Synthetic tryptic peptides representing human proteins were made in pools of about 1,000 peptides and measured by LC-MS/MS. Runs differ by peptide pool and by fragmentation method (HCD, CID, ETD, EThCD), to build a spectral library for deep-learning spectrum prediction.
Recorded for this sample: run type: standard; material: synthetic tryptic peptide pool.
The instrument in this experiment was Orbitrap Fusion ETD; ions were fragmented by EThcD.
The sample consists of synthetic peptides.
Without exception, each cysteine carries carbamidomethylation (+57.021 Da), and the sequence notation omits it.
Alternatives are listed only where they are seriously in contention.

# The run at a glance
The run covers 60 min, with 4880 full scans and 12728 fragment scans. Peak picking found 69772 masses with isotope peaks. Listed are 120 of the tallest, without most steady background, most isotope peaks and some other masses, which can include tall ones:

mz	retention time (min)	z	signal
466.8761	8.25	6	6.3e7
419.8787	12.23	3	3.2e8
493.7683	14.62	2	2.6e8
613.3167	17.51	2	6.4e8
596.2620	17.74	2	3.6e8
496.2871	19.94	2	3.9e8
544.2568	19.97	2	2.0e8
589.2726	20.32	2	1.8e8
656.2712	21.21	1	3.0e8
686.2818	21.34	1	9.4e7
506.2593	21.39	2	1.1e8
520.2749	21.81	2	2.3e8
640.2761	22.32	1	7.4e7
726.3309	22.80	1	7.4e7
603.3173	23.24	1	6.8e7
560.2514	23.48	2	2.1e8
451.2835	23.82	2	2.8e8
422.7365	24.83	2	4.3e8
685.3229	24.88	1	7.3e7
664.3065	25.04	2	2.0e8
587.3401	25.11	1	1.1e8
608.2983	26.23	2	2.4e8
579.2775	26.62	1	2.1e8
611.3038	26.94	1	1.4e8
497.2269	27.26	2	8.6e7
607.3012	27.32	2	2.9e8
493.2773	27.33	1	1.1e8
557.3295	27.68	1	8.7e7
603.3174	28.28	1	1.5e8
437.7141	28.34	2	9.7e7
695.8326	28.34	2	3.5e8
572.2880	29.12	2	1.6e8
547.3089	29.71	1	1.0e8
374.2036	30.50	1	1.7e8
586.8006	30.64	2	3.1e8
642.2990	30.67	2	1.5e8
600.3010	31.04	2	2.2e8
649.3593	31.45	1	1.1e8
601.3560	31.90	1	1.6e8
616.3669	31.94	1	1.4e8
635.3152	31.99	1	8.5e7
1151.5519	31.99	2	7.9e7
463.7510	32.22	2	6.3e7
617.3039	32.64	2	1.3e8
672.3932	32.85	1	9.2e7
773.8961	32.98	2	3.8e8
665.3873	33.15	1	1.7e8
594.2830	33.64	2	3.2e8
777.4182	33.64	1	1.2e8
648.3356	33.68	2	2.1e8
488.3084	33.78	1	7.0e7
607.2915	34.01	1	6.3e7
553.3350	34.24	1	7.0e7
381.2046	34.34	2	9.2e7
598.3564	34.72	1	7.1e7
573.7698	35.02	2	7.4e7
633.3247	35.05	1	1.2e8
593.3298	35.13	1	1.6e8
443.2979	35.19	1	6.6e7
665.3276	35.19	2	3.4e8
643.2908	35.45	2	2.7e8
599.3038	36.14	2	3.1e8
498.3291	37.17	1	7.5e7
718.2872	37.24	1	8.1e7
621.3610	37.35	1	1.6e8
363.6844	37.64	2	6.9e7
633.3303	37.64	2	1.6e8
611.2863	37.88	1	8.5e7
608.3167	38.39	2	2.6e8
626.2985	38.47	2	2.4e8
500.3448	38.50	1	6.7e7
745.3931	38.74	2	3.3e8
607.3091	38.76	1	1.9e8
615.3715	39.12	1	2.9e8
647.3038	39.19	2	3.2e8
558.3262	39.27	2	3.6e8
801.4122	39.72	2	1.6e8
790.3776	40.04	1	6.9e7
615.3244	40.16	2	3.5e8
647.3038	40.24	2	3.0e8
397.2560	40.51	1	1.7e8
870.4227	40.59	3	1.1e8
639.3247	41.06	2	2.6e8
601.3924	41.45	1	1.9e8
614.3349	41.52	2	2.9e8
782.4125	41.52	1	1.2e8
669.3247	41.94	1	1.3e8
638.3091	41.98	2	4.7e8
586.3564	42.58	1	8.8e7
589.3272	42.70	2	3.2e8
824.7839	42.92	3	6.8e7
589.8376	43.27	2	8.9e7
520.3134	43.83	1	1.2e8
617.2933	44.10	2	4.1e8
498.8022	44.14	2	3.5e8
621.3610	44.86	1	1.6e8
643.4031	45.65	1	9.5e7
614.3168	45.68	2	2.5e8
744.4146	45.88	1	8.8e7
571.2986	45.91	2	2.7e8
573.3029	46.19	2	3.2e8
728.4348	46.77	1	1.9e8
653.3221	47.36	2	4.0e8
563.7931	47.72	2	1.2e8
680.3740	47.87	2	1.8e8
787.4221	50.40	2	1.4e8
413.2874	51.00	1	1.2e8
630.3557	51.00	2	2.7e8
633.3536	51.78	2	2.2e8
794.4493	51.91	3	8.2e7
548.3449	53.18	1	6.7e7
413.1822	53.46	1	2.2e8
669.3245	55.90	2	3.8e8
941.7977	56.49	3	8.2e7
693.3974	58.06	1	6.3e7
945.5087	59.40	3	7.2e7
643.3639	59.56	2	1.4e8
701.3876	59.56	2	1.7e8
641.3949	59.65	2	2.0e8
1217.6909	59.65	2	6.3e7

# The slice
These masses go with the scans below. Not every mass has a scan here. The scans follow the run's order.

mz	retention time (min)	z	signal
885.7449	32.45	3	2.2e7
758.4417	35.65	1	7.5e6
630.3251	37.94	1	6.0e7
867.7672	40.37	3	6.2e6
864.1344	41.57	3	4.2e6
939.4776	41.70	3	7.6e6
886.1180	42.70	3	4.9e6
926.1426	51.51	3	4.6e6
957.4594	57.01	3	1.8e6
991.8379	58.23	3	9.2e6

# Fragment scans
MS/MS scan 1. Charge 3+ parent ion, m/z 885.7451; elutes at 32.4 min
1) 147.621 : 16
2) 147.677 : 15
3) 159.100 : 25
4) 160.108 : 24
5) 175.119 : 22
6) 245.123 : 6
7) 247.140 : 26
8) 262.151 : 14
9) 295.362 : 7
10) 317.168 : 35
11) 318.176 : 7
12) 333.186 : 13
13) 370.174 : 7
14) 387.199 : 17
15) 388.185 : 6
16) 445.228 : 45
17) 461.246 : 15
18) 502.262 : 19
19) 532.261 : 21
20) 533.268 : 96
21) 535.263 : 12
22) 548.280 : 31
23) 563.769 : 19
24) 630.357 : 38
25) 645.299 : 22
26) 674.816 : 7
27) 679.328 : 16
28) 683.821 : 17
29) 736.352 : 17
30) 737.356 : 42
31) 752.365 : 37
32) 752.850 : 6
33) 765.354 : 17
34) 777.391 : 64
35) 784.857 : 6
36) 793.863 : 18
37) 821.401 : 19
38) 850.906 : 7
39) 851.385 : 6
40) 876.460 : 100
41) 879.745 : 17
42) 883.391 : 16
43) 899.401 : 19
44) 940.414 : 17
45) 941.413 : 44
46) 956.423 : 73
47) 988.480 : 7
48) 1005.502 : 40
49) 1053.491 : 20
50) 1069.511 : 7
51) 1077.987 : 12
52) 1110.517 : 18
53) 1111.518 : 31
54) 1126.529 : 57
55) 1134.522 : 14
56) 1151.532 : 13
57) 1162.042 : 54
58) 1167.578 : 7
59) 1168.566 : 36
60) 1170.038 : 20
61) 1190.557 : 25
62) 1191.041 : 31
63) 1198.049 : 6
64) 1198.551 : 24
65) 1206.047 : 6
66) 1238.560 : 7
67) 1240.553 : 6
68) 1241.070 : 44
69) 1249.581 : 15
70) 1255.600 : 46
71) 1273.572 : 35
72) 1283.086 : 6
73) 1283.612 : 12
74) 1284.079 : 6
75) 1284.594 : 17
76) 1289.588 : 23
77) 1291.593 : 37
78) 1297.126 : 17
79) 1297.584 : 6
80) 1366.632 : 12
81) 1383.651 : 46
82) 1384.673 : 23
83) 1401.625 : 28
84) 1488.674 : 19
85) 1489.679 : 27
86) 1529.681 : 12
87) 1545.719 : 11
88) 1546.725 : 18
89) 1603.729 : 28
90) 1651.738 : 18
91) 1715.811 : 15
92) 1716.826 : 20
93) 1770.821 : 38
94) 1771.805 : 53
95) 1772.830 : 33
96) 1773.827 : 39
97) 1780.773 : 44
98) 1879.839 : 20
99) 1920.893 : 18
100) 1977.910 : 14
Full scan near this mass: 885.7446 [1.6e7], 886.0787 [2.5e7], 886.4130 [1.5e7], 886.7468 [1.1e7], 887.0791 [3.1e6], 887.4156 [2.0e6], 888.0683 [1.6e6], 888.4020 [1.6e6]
What each peak is:
175.119 y1
262.151 y2
333.186 y3
461.246 y4
548.280 y5
752.365 y7
899.401 y8
956.423 y9
1069.511 y10
535.263 y10++
1126.529 y11
563.769 y11++
1289.588 y12
645.299 y12++
752.850 y14++
1134.522 y20++
1170.038 y21++
1198.551 y22++
159.100 z1
317.168 z3
445.228 z4
532.261 z5
679.328 z6
736.352 z7
883.391 z8
940.414 z9
1053.491 z10
1110.517 z11
1273.572 z12
1401.625 z13
1488.674 z14
1651.738 z15
1780.773 z16
1879.839 z17
1077.987 z19++
1190.557 z22++
1291.593 z24++
388.185 b5
988.480 b10
1151.532 b11
1238.560 b12
1366.632 b13
683.821 b13++
1529.681 b14
765.354 b14++
793.863 b15++
1241.070 b24++
502.262 c6
630.357 c7
777.391 c8
876.460 c9
1005.502 c10
1168.566 c11
1255.600 c12
1383.651 c13
1546.725 c14
1603.729 c15
1716.826 c16
1773.827 c17
1920.893 c18
1977.910 c19
1206.047 c23++
1249.581 c24++
245.123 y2-NH3
1240.553 y23-NH3++
247.140 z2+H
318.176 z3+H
533.268 z5+H
737.356 z7+H
941.413 z9+H
1111.518 z11+H
1489.679 z14+H
370.174 b5-H2O
674.816 b13-H2O++
784.857 b15-H2O++
1545.719 c14-H
1715.811 c16-H
1772.830 c17-H
879.745 parent-H2O+++
Ranked matches:
1. GTTGAPKM[Oxidation]VEYSQYGLGM[Oxidation]GFSQASR [almost certain]

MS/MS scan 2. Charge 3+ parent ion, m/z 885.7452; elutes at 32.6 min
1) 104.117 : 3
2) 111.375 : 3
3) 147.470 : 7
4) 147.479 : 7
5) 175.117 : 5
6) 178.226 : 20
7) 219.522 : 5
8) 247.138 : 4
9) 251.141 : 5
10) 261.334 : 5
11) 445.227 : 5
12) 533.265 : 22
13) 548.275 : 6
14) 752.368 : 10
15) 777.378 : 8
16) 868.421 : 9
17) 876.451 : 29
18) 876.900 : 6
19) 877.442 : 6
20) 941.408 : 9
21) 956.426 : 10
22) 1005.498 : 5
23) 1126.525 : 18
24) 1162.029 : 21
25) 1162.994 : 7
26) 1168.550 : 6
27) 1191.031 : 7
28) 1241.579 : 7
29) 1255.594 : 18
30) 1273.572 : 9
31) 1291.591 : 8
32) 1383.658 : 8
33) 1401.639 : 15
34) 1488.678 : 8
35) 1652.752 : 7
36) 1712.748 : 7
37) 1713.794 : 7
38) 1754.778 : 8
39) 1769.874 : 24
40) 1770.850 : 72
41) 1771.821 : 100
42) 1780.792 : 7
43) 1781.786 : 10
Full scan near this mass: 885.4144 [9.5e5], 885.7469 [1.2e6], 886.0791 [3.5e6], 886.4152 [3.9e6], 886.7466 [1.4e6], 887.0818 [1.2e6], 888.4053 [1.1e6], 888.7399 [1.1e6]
Same precursor as scan 1 and at about the same time. The peaks in common include scan 1's y9, y11, z4, z12, z13, z14, z16 and z24++.
What each peak is:
175.117 y1
548.275 y5
752.368 y7
956.426 y9
1126.525 y11
445.227 z4
1273.572 z12
1401.639 z13
1488.678 z14
1780.792 z16
1291.591 z24++
1162.029 b22++
777.378 c8
876.451 c9
1005.498 c10
1168.550 c11
1255.594 c12
1383.658 c13
247.138 z2+H
533.265 z5+H
941.408 z9+H
1781.786 z16+H
Ranked matches:
1. GTTGAPKM[Oxidation]VEYSQYGLGM[Oxidation]GFSQASR [almost certain]

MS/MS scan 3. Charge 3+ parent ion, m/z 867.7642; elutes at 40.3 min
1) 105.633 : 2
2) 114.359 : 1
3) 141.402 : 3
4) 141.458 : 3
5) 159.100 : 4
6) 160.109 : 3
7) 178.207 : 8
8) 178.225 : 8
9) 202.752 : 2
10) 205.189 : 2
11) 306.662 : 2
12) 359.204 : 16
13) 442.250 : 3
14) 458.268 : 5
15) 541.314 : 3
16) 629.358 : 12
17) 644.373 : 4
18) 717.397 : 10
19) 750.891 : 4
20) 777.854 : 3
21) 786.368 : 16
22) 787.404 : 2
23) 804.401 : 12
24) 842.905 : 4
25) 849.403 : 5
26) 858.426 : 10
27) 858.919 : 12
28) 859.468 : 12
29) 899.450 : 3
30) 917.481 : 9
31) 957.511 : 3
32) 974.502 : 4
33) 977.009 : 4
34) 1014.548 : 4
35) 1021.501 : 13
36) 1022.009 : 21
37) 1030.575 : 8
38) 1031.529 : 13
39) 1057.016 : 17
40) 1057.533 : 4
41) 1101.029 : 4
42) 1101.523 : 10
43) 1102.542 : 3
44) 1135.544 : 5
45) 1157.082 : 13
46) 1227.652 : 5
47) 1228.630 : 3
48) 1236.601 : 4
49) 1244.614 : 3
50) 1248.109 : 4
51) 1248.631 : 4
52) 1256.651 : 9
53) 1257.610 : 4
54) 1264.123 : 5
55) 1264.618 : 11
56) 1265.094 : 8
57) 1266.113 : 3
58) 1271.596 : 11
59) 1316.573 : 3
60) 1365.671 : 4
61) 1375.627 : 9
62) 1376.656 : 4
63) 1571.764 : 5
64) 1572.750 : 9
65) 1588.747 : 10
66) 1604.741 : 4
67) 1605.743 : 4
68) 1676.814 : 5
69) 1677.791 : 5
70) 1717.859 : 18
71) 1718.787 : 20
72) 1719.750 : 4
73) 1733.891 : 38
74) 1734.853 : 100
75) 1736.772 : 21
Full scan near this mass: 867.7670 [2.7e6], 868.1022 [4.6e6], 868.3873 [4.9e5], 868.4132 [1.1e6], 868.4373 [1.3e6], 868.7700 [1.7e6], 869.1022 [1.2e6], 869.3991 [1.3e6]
What each peak is:
359.204 y3
458.268 y4
644.373 y6
804.401 y7
917.481 y8
1030.575 y9
750.891 y13++
159.100 z1
442.250 z4
541.314 z5
1014.548 z9
1227.652 z11
1571.764 z14
1021.501 z19++
1057.016 z20++
1157.082 z22++
1264.618 z24++
1101.523 b12
786.368 b16++
842.905 b17++
899.450 b18++
717.397 c7
859.468 c9
974.502 c10
1031.529 c11
1375.627 c14
1588.747 c16
1264.123 y24-NH3++
629.358 z6+H
777.854 b16-NH3++
1022.009 z19++ isotope
Ranked matches:
1. GSQLSARAADGSPCNVLLCSVVPSR [almost certain]

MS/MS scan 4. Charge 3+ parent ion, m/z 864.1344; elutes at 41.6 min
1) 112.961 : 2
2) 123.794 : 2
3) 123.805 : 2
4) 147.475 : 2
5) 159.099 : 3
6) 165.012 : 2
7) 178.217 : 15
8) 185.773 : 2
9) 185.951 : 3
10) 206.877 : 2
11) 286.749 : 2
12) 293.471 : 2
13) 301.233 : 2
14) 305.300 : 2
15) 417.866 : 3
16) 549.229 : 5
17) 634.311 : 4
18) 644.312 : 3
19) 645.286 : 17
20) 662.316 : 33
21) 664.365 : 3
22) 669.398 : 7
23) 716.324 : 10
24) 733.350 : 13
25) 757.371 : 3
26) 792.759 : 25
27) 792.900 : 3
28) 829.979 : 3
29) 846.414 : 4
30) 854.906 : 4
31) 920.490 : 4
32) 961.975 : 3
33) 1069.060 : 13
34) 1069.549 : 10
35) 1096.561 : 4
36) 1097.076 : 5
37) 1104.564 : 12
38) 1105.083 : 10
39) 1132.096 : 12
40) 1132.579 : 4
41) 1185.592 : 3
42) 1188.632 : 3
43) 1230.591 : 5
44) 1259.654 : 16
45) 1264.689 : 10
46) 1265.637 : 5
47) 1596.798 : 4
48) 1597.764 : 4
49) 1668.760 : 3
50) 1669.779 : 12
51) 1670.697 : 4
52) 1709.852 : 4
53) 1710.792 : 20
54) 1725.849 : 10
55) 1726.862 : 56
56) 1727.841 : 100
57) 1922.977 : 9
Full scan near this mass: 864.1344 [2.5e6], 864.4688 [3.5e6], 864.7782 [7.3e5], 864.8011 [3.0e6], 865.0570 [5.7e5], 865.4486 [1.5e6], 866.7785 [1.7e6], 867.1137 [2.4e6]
What each peak is:
920.490 y17++
1069.060 y20++
1104.564 y21++
1188.632 y23++
159.099 z1
1726.862 z16
1922.977 z18
1096.561 z21++
1132.096 z22++
669.398 c7
1596.798 y15-H2O
1725.849 y16-NH3
Ranked matches:
1. TLPAAPTVPQDVISTSNSSSHLLVR [highly likely]

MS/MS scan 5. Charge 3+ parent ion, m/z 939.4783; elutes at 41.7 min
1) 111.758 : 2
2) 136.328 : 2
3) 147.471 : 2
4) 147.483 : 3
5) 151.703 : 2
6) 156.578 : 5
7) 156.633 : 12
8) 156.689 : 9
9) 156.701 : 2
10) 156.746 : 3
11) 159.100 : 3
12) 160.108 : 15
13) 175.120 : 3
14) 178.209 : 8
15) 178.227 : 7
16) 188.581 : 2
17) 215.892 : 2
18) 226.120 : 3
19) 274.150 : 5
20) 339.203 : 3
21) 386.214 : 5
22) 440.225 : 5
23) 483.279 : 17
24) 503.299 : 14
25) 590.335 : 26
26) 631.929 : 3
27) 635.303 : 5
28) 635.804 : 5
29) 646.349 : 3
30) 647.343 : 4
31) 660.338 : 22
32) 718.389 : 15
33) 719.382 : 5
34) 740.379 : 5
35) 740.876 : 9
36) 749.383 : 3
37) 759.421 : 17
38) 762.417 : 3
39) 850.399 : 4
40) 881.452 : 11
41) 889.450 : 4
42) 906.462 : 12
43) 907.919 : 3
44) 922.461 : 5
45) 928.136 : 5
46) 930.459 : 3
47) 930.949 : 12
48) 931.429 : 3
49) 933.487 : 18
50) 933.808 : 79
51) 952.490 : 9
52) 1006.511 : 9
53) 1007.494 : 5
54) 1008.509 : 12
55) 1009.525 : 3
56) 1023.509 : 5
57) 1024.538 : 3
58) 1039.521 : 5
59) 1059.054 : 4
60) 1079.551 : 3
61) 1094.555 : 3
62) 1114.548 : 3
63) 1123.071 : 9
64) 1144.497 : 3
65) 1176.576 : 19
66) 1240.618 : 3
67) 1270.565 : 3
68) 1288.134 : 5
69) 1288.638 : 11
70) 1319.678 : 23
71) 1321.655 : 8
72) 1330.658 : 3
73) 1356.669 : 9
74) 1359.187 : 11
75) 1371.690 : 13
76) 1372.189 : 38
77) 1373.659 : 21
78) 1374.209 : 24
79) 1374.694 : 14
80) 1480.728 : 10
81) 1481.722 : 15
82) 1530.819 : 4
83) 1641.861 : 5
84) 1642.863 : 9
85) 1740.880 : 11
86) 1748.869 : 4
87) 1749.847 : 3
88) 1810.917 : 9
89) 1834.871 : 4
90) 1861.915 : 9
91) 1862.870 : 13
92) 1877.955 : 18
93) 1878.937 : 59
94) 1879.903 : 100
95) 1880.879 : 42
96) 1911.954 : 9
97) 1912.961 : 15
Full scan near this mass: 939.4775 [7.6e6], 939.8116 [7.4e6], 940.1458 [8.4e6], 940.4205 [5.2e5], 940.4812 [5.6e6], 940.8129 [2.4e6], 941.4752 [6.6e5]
What each peak is:
175.120 y1
386.214 y3
759.421 y6
922.461 y7
1023.509 y8
1094.555 y9
1319.678 y11
660.338 y11++
159.100 z1
483.279 z4
646.349 z5
906.462 z7
1007.494 z8
1641.861 z14
933.487 z16++
1114.548 z19++
1288.134 z22++
226.120 b2
339.203 b3
749.383 b13++
1321.655 b23++
503.299 c4
590.335 c5
718.389 c6
881.452 c7
952.490 c8
1039.521 c9
1176.576 c10
1810.917 c16
1911.954 c17
1006.511 y8-NH3
889.450 y15-NH3++
274.150 z2+H
1008.509 z8+H
1079.551 z9+H
1642.863 z14+H
1270.565 b11-NH3
635.303 b11-H2O++
635.804 b11-NH3++
1480.728 b13-NH3
740.379 b13-H2O++
740.876 b13-NH3++
1877.955 b17-NH3
933.808 parent-NH3+++
1288.638 z22++ isotope
1481.722 b13-NH3 isotope
1912.961 c17 isotope
Ranked matches:
1. QPIFSQYASHQPLPQATYPYLPNR [almost certain]

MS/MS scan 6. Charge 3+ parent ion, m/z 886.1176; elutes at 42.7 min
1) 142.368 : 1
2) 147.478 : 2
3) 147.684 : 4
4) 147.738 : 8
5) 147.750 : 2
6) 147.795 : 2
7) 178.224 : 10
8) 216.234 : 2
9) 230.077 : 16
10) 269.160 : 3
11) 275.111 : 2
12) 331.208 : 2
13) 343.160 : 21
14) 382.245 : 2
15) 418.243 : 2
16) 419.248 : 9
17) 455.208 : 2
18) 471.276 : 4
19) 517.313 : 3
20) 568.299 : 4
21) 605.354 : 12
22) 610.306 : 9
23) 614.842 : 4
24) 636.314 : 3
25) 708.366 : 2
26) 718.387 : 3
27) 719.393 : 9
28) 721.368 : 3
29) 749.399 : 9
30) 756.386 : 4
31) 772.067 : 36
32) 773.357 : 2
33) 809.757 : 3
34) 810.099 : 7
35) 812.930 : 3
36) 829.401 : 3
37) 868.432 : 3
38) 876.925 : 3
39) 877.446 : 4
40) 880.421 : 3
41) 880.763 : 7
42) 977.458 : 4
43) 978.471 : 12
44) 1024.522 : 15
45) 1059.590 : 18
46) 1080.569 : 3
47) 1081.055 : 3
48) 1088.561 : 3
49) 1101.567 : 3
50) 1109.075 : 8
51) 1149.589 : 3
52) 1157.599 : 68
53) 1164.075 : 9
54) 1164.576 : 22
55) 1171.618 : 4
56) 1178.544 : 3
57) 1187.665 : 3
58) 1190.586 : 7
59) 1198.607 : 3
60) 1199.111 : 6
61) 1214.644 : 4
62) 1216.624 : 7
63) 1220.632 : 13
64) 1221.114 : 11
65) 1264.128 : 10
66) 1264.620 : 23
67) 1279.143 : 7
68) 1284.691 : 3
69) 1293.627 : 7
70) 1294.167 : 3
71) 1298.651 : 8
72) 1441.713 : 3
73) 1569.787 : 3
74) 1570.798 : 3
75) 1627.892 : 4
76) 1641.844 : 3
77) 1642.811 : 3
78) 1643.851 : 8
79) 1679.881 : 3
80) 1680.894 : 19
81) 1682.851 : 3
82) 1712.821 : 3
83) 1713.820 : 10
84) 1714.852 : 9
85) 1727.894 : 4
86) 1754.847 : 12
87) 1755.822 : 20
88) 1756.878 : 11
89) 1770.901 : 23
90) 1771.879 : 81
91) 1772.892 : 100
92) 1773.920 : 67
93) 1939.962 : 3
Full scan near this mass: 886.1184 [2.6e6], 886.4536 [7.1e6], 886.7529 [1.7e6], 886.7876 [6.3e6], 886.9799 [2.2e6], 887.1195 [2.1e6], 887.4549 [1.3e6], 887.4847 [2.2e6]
What each peak is:
1080.569 y20++
1109.075 y21++
1157.599 y22++
772.067 y22+++
809.757 y23+++
331.208 z3
418.243 z4
517.313 z5
718.387 z7
1088.561 z11
1216.624 z12
1679.881 z16
1149.589 z22++
230.077 b2
343.160 b3
978.471 c9
1441.713 c13
721.368 c13++
1569.787 c14
877.446 c16++
1939.962 c18
1164.075 c22++
1220.632 c23++
1264.128 c24++
1214.644 y12-H2O
419.248 z4+H
605.354 z6+H
719.393 z7+H
1680.894 z16+H
610.306 c6-H
977.458 c9-H
810.099 y23+++ isotope
1164.576 c22++ isotope
1264.620 c24++ isotope
1570.798 c14 isotope
Ranked matches:
1. NDIPGPGFYNVIHQSPVSNSVSLSK [almost certain]

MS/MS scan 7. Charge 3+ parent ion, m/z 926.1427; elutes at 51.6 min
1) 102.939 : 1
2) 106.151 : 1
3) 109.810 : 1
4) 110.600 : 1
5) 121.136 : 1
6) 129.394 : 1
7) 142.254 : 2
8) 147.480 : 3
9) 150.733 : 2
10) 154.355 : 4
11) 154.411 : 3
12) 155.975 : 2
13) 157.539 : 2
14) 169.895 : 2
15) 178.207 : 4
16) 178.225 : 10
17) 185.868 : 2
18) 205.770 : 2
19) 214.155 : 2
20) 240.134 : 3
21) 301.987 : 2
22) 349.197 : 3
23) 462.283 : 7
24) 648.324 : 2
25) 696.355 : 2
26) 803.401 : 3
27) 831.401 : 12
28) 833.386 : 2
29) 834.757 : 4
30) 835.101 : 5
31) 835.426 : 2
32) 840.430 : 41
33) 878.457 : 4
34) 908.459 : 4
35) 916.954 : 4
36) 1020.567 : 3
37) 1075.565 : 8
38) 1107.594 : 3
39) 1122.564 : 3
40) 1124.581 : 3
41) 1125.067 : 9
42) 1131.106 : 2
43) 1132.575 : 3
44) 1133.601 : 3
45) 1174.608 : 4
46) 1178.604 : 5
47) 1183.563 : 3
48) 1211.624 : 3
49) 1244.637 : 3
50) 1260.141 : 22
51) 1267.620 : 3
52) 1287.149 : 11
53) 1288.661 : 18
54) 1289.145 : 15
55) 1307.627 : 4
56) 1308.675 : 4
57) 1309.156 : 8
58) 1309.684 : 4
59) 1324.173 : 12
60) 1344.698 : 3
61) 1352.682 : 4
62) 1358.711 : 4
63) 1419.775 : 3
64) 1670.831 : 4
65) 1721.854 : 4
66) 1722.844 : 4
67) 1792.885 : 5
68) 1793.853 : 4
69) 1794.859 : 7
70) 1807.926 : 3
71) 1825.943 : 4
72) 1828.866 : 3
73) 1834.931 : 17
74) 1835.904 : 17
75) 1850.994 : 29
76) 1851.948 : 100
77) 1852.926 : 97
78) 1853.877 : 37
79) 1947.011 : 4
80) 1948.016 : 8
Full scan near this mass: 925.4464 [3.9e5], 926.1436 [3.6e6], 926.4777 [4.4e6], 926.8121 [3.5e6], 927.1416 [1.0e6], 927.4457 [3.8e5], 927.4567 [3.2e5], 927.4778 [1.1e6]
What each peak is:
1132.575 y19++
1211.624 y21++
1260.141 y22++
840.430 y22+++
349.197 z3
462.283 z4
1020.567 z9
1107.594 z10
1244.637 z11
1358.711 z12
1947.011 z17
1124.581 z19++
1308.675 z23++
831.401 c8
1178.604 c11
1670.831 c15
1828.866 c17
1288.661 c23++
1324.173 c24++
1174.608 y20-NH3++
240.134 b3-H2O
1722.844 b16-H2O
1793.853 b17-H2O
1794.859 b17-NH3
1948.016 z17 isotope
Ranked matches:
1. GSLPGTDWTVFQINHSAYQPVIFAK [almost certain]

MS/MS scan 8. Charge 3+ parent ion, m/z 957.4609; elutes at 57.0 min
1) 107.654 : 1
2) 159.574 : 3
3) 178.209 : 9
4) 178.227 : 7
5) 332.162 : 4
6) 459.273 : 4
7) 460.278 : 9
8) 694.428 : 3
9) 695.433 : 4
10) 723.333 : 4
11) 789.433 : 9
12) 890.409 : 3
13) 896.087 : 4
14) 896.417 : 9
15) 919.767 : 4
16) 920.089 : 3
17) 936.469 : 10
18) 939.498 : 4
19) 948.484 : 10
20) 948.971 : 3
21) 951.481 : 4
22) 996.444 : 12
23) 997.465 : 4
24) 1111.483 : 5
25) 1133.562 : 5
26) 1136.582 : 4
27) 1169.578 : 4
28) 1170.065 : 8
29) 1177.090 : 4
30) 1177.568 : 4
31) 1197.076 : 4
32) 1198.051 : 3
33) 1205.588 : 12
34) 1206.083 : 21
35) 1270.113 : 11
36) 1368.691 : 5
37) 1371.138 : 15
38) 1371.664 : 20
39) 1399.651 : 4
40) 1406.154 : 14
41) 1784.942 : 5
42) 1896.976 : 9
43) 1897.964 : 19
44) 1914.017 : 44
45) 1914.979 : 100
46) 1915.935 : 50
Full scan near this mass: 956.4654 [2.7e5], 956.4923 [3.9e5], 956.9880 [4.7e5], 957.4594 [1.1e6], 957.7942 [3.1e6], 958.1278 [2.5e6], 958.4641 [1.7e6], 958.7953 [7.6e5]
What each peak is:
951.481 y8
1133.562 y19++
1177.090 y20++
1205.588 y21++
1270.113 y22++
896.087 y23+++
919.767 y24+++
459.273 z4
332.162 b3
723.333 c7
996.444 c9
1111.483 c10
1371.138 c24++
1197.076 y21-NH3++
460.278 z4+H
789.433 z7+H
936.469 z8+H
1136.582 z10+H
896.417 y23+++ isotope
1206.083 y21++ isotope
Ranked matches:
1. LAM[Oxidation]EGSTCLDVFEHISLM[Oxidation]TLDSLQK [highly likely]

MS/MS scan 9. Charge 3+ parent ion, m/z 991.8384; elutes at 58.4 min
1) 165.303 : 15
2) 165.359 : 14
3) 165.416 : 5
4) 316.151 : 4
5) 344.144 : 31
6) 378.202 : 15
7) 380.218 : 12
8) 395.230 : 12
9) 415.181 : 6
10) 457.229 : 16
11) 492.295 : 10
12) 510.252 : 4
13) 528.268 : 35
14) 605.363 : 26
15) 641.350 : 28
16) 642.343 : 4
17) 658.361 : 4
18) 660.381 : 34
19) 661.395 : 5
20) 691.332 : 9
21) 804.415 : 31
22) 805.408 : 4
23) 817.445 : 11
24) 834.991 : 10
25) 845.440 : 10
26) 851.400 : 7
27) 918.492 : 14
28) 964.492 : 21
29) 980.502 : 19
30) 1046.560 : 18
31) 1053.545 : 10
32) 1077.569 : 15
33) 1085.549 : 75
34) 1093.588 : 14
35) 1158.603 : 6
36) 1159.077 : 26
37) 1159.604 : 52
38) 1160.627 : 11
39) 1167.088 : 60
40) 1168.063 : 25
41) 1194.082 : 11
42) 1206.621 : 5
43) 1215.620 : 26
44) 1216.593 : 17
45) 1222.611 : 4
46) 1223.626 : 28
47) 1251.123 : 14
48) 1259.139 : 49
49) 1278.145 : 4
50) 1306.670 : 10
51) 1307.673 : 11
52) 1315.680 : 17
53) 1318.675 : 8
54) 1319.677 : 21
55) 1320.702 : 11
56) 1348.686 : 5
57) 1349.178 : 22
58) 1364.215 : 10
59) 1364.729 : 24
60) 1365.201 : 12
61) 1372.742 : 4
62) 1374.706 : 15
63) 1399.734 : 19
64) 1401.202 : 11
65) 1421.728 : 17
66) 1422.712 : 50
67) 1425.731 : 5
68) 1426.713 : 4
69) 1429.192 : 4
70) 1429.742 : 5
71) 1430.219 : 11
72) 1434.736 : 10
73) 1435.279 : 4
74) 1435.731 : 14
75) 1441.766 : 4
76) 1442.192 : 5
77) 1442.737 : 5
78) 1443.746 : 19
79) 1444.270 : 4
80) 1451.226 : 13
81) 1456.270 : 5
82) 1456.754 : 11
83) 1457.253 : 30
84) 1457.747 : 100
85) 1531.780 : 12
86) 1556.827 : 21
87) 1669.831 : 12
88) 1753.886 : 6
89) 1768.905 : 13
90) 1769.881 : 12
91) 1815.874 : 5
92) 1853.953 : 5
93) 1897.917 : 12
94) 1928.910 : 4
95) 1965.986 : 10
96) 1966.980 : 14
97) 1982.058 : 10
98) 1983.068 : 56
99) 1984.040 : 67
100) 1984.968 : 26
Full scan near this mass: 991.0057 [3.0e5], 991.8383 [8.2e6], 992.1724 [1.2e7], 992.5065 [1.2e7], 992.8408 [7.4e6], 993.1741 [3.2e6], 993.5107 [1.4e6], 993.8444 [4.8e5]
What each peak is:
395.230 y3
605.363 y5
817.445 y7
980.502 y8
1093.588 y9
1319.677 y11
1434.736 y12
1085.549 y18++
1167.088 y19++
1223.626 y20++
1259.139 y21++
1315.680 y22++
1429.742 y24++
492.295 z4
964.492 z8
1077.569 z9
1206.621 z10
1531.780 z13
1815.874 z15
1159.077 z19++
1215.620 z20++
1251.123 z21++
1307.673 z22++
1364.215 z23++
1421.728 z24++
344.144 b3
457.229 b4
528.268 b5
641.350 b6
804.415 b7
1426.713 b12
918.492 c8
1046.560 c9
1306.670 c11
1443.746 c12
1556.827 c13
1768.905 c15
1897.917 c16
1349.178 c23++
1422.712 c24++
378.202 y3-NH3
1053.545 y18-CH4SO++
380.218 z3+H
510.252 b5-H2O
316.151 a3
1435.731 y12 isotope
Ranked matches:
1. DDIIALYPQLM[Oxidation]HLDPEIYPDPLTFK [almost certain]

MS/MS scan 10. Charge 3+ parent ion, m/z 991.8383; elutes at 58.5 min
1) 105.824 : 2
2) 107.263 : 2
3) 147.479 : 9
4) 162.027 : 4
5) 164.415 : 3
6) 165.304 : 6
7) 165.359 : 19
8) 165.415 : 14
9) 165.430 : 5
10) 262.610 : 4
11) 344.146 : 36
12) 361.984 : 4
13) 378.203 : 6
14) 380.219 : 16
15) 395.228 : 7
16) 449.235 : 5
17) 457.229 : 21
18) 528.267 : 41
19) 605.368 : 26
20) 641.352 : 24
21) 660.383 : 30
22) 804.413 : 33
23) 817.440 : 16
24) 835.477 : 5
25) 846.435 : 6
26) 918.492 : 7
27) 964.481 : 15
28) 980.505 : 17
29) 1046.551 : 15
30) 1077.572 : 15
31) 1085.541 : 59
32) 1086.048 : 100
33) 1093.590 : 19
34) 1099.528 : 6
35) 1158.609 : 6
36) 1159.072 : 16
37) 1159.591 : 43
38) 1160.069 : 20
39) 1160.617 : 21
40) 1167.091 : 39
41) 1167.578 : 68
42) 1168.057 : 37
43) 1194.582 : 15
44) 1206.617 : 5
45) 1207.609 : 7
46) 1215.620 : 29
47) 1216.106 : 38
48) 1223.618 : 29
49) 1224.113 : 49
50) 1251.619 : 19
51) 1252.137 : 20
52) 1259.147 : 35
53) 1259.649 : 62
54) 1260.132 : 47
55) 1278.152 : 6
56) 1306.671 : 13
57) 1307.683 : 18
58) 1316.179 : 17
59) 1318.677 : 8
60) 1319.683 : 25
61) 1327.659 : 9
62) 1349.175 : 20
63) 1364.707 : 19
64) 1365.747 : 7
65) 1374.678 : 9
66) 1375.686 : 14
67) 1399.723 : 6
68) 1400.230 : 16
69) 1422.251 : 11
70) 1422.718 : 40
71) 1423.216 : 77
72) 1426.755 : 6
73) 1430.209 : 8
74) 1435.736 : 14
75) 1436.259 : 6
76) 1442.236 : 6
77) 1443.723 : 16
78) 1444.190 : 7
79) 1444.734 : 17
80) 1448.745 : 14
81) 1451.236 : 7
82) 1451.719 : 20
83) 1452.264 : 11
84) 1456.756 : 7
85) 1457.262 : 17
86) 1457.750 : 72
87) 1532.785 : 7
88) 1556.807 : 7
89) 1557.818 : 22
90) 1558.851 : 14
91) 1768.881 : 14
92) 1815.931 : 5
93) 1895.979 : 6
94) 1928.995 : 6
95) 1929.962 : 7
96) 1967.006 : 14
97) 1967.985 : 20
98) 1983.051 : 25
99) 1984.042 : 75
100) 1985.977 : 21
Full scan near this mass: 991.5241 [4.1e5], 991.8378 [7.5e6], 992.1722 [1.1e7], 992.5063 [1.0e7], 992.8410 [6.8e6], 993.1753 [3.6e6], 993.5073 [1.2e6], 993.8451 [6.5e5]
The same precursor as scan 9 and at about the same time. Shared peaks include scan 9's y20++, y21++, z8, z9, z10, z19++, z20++ and z22++.
What each peak is:
395.228 y3
605.368 y5
817.440 y7
980.505 y8
1093.590 y9
1319.683 y11
1085.541 y18++
1167.091 y19++
1223.618 y20++
1259.147 y21++
964.481 z8
1077.572 z9
1206.617 z10
1159.072 z19++
1215.620 z20++
1307.683 z22++
344.146 b3
457.229 b4
528.267 b5
641.352 b6
804.413 b7
918.492 c8
1046.551 c9
1306.671 c11
1443.723 c12
1556.807 c13
1768.881 c15
1349.175 c23++
1422.718 c24++
378.203 y3-NH3
380.219 z3+H
1532.785 z13+H
1929.962 z16+H
1086.048 y18++ isotope
1224.113 y20++ isotope
1259.649 y21++ isotope
1423.216 c24++ isotope
1444.734 c12 isotope
Ranked matches:
1. DDIIALYPQLM[Oxidation]HLDPEIYPDPLTFK [almost certain]

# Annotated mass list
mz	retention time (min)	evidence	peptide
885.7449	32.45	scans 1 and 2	GTTGAPKM[Oxidation]VEYSQYGLGM[Oxidation]GFSQASR
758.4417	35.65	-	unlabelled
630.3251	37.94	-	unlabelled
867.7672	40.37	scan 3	GSQLSARAADGSPCNVLLCSVVPSR
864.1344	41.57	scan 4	TLPAAPTVPQDVISTSNSSSHLLVR
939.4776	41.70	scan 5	QPIFSQYASHQPLPQATYPYLPNR
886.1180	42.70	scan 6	NDIPGPGFYNVIHQSPVSNSVSLSK
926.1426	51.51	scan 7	GSLPGTDWTVFQINHSAYQPVIFAK
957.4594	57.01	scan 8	LAM[Oxidation]EGSTCLDVFEHISLM[Oxidation]TLDSLQK
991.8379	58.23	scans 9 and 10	DDIIALYPQLM[Oxidation]HLDPEIYPDPLTFK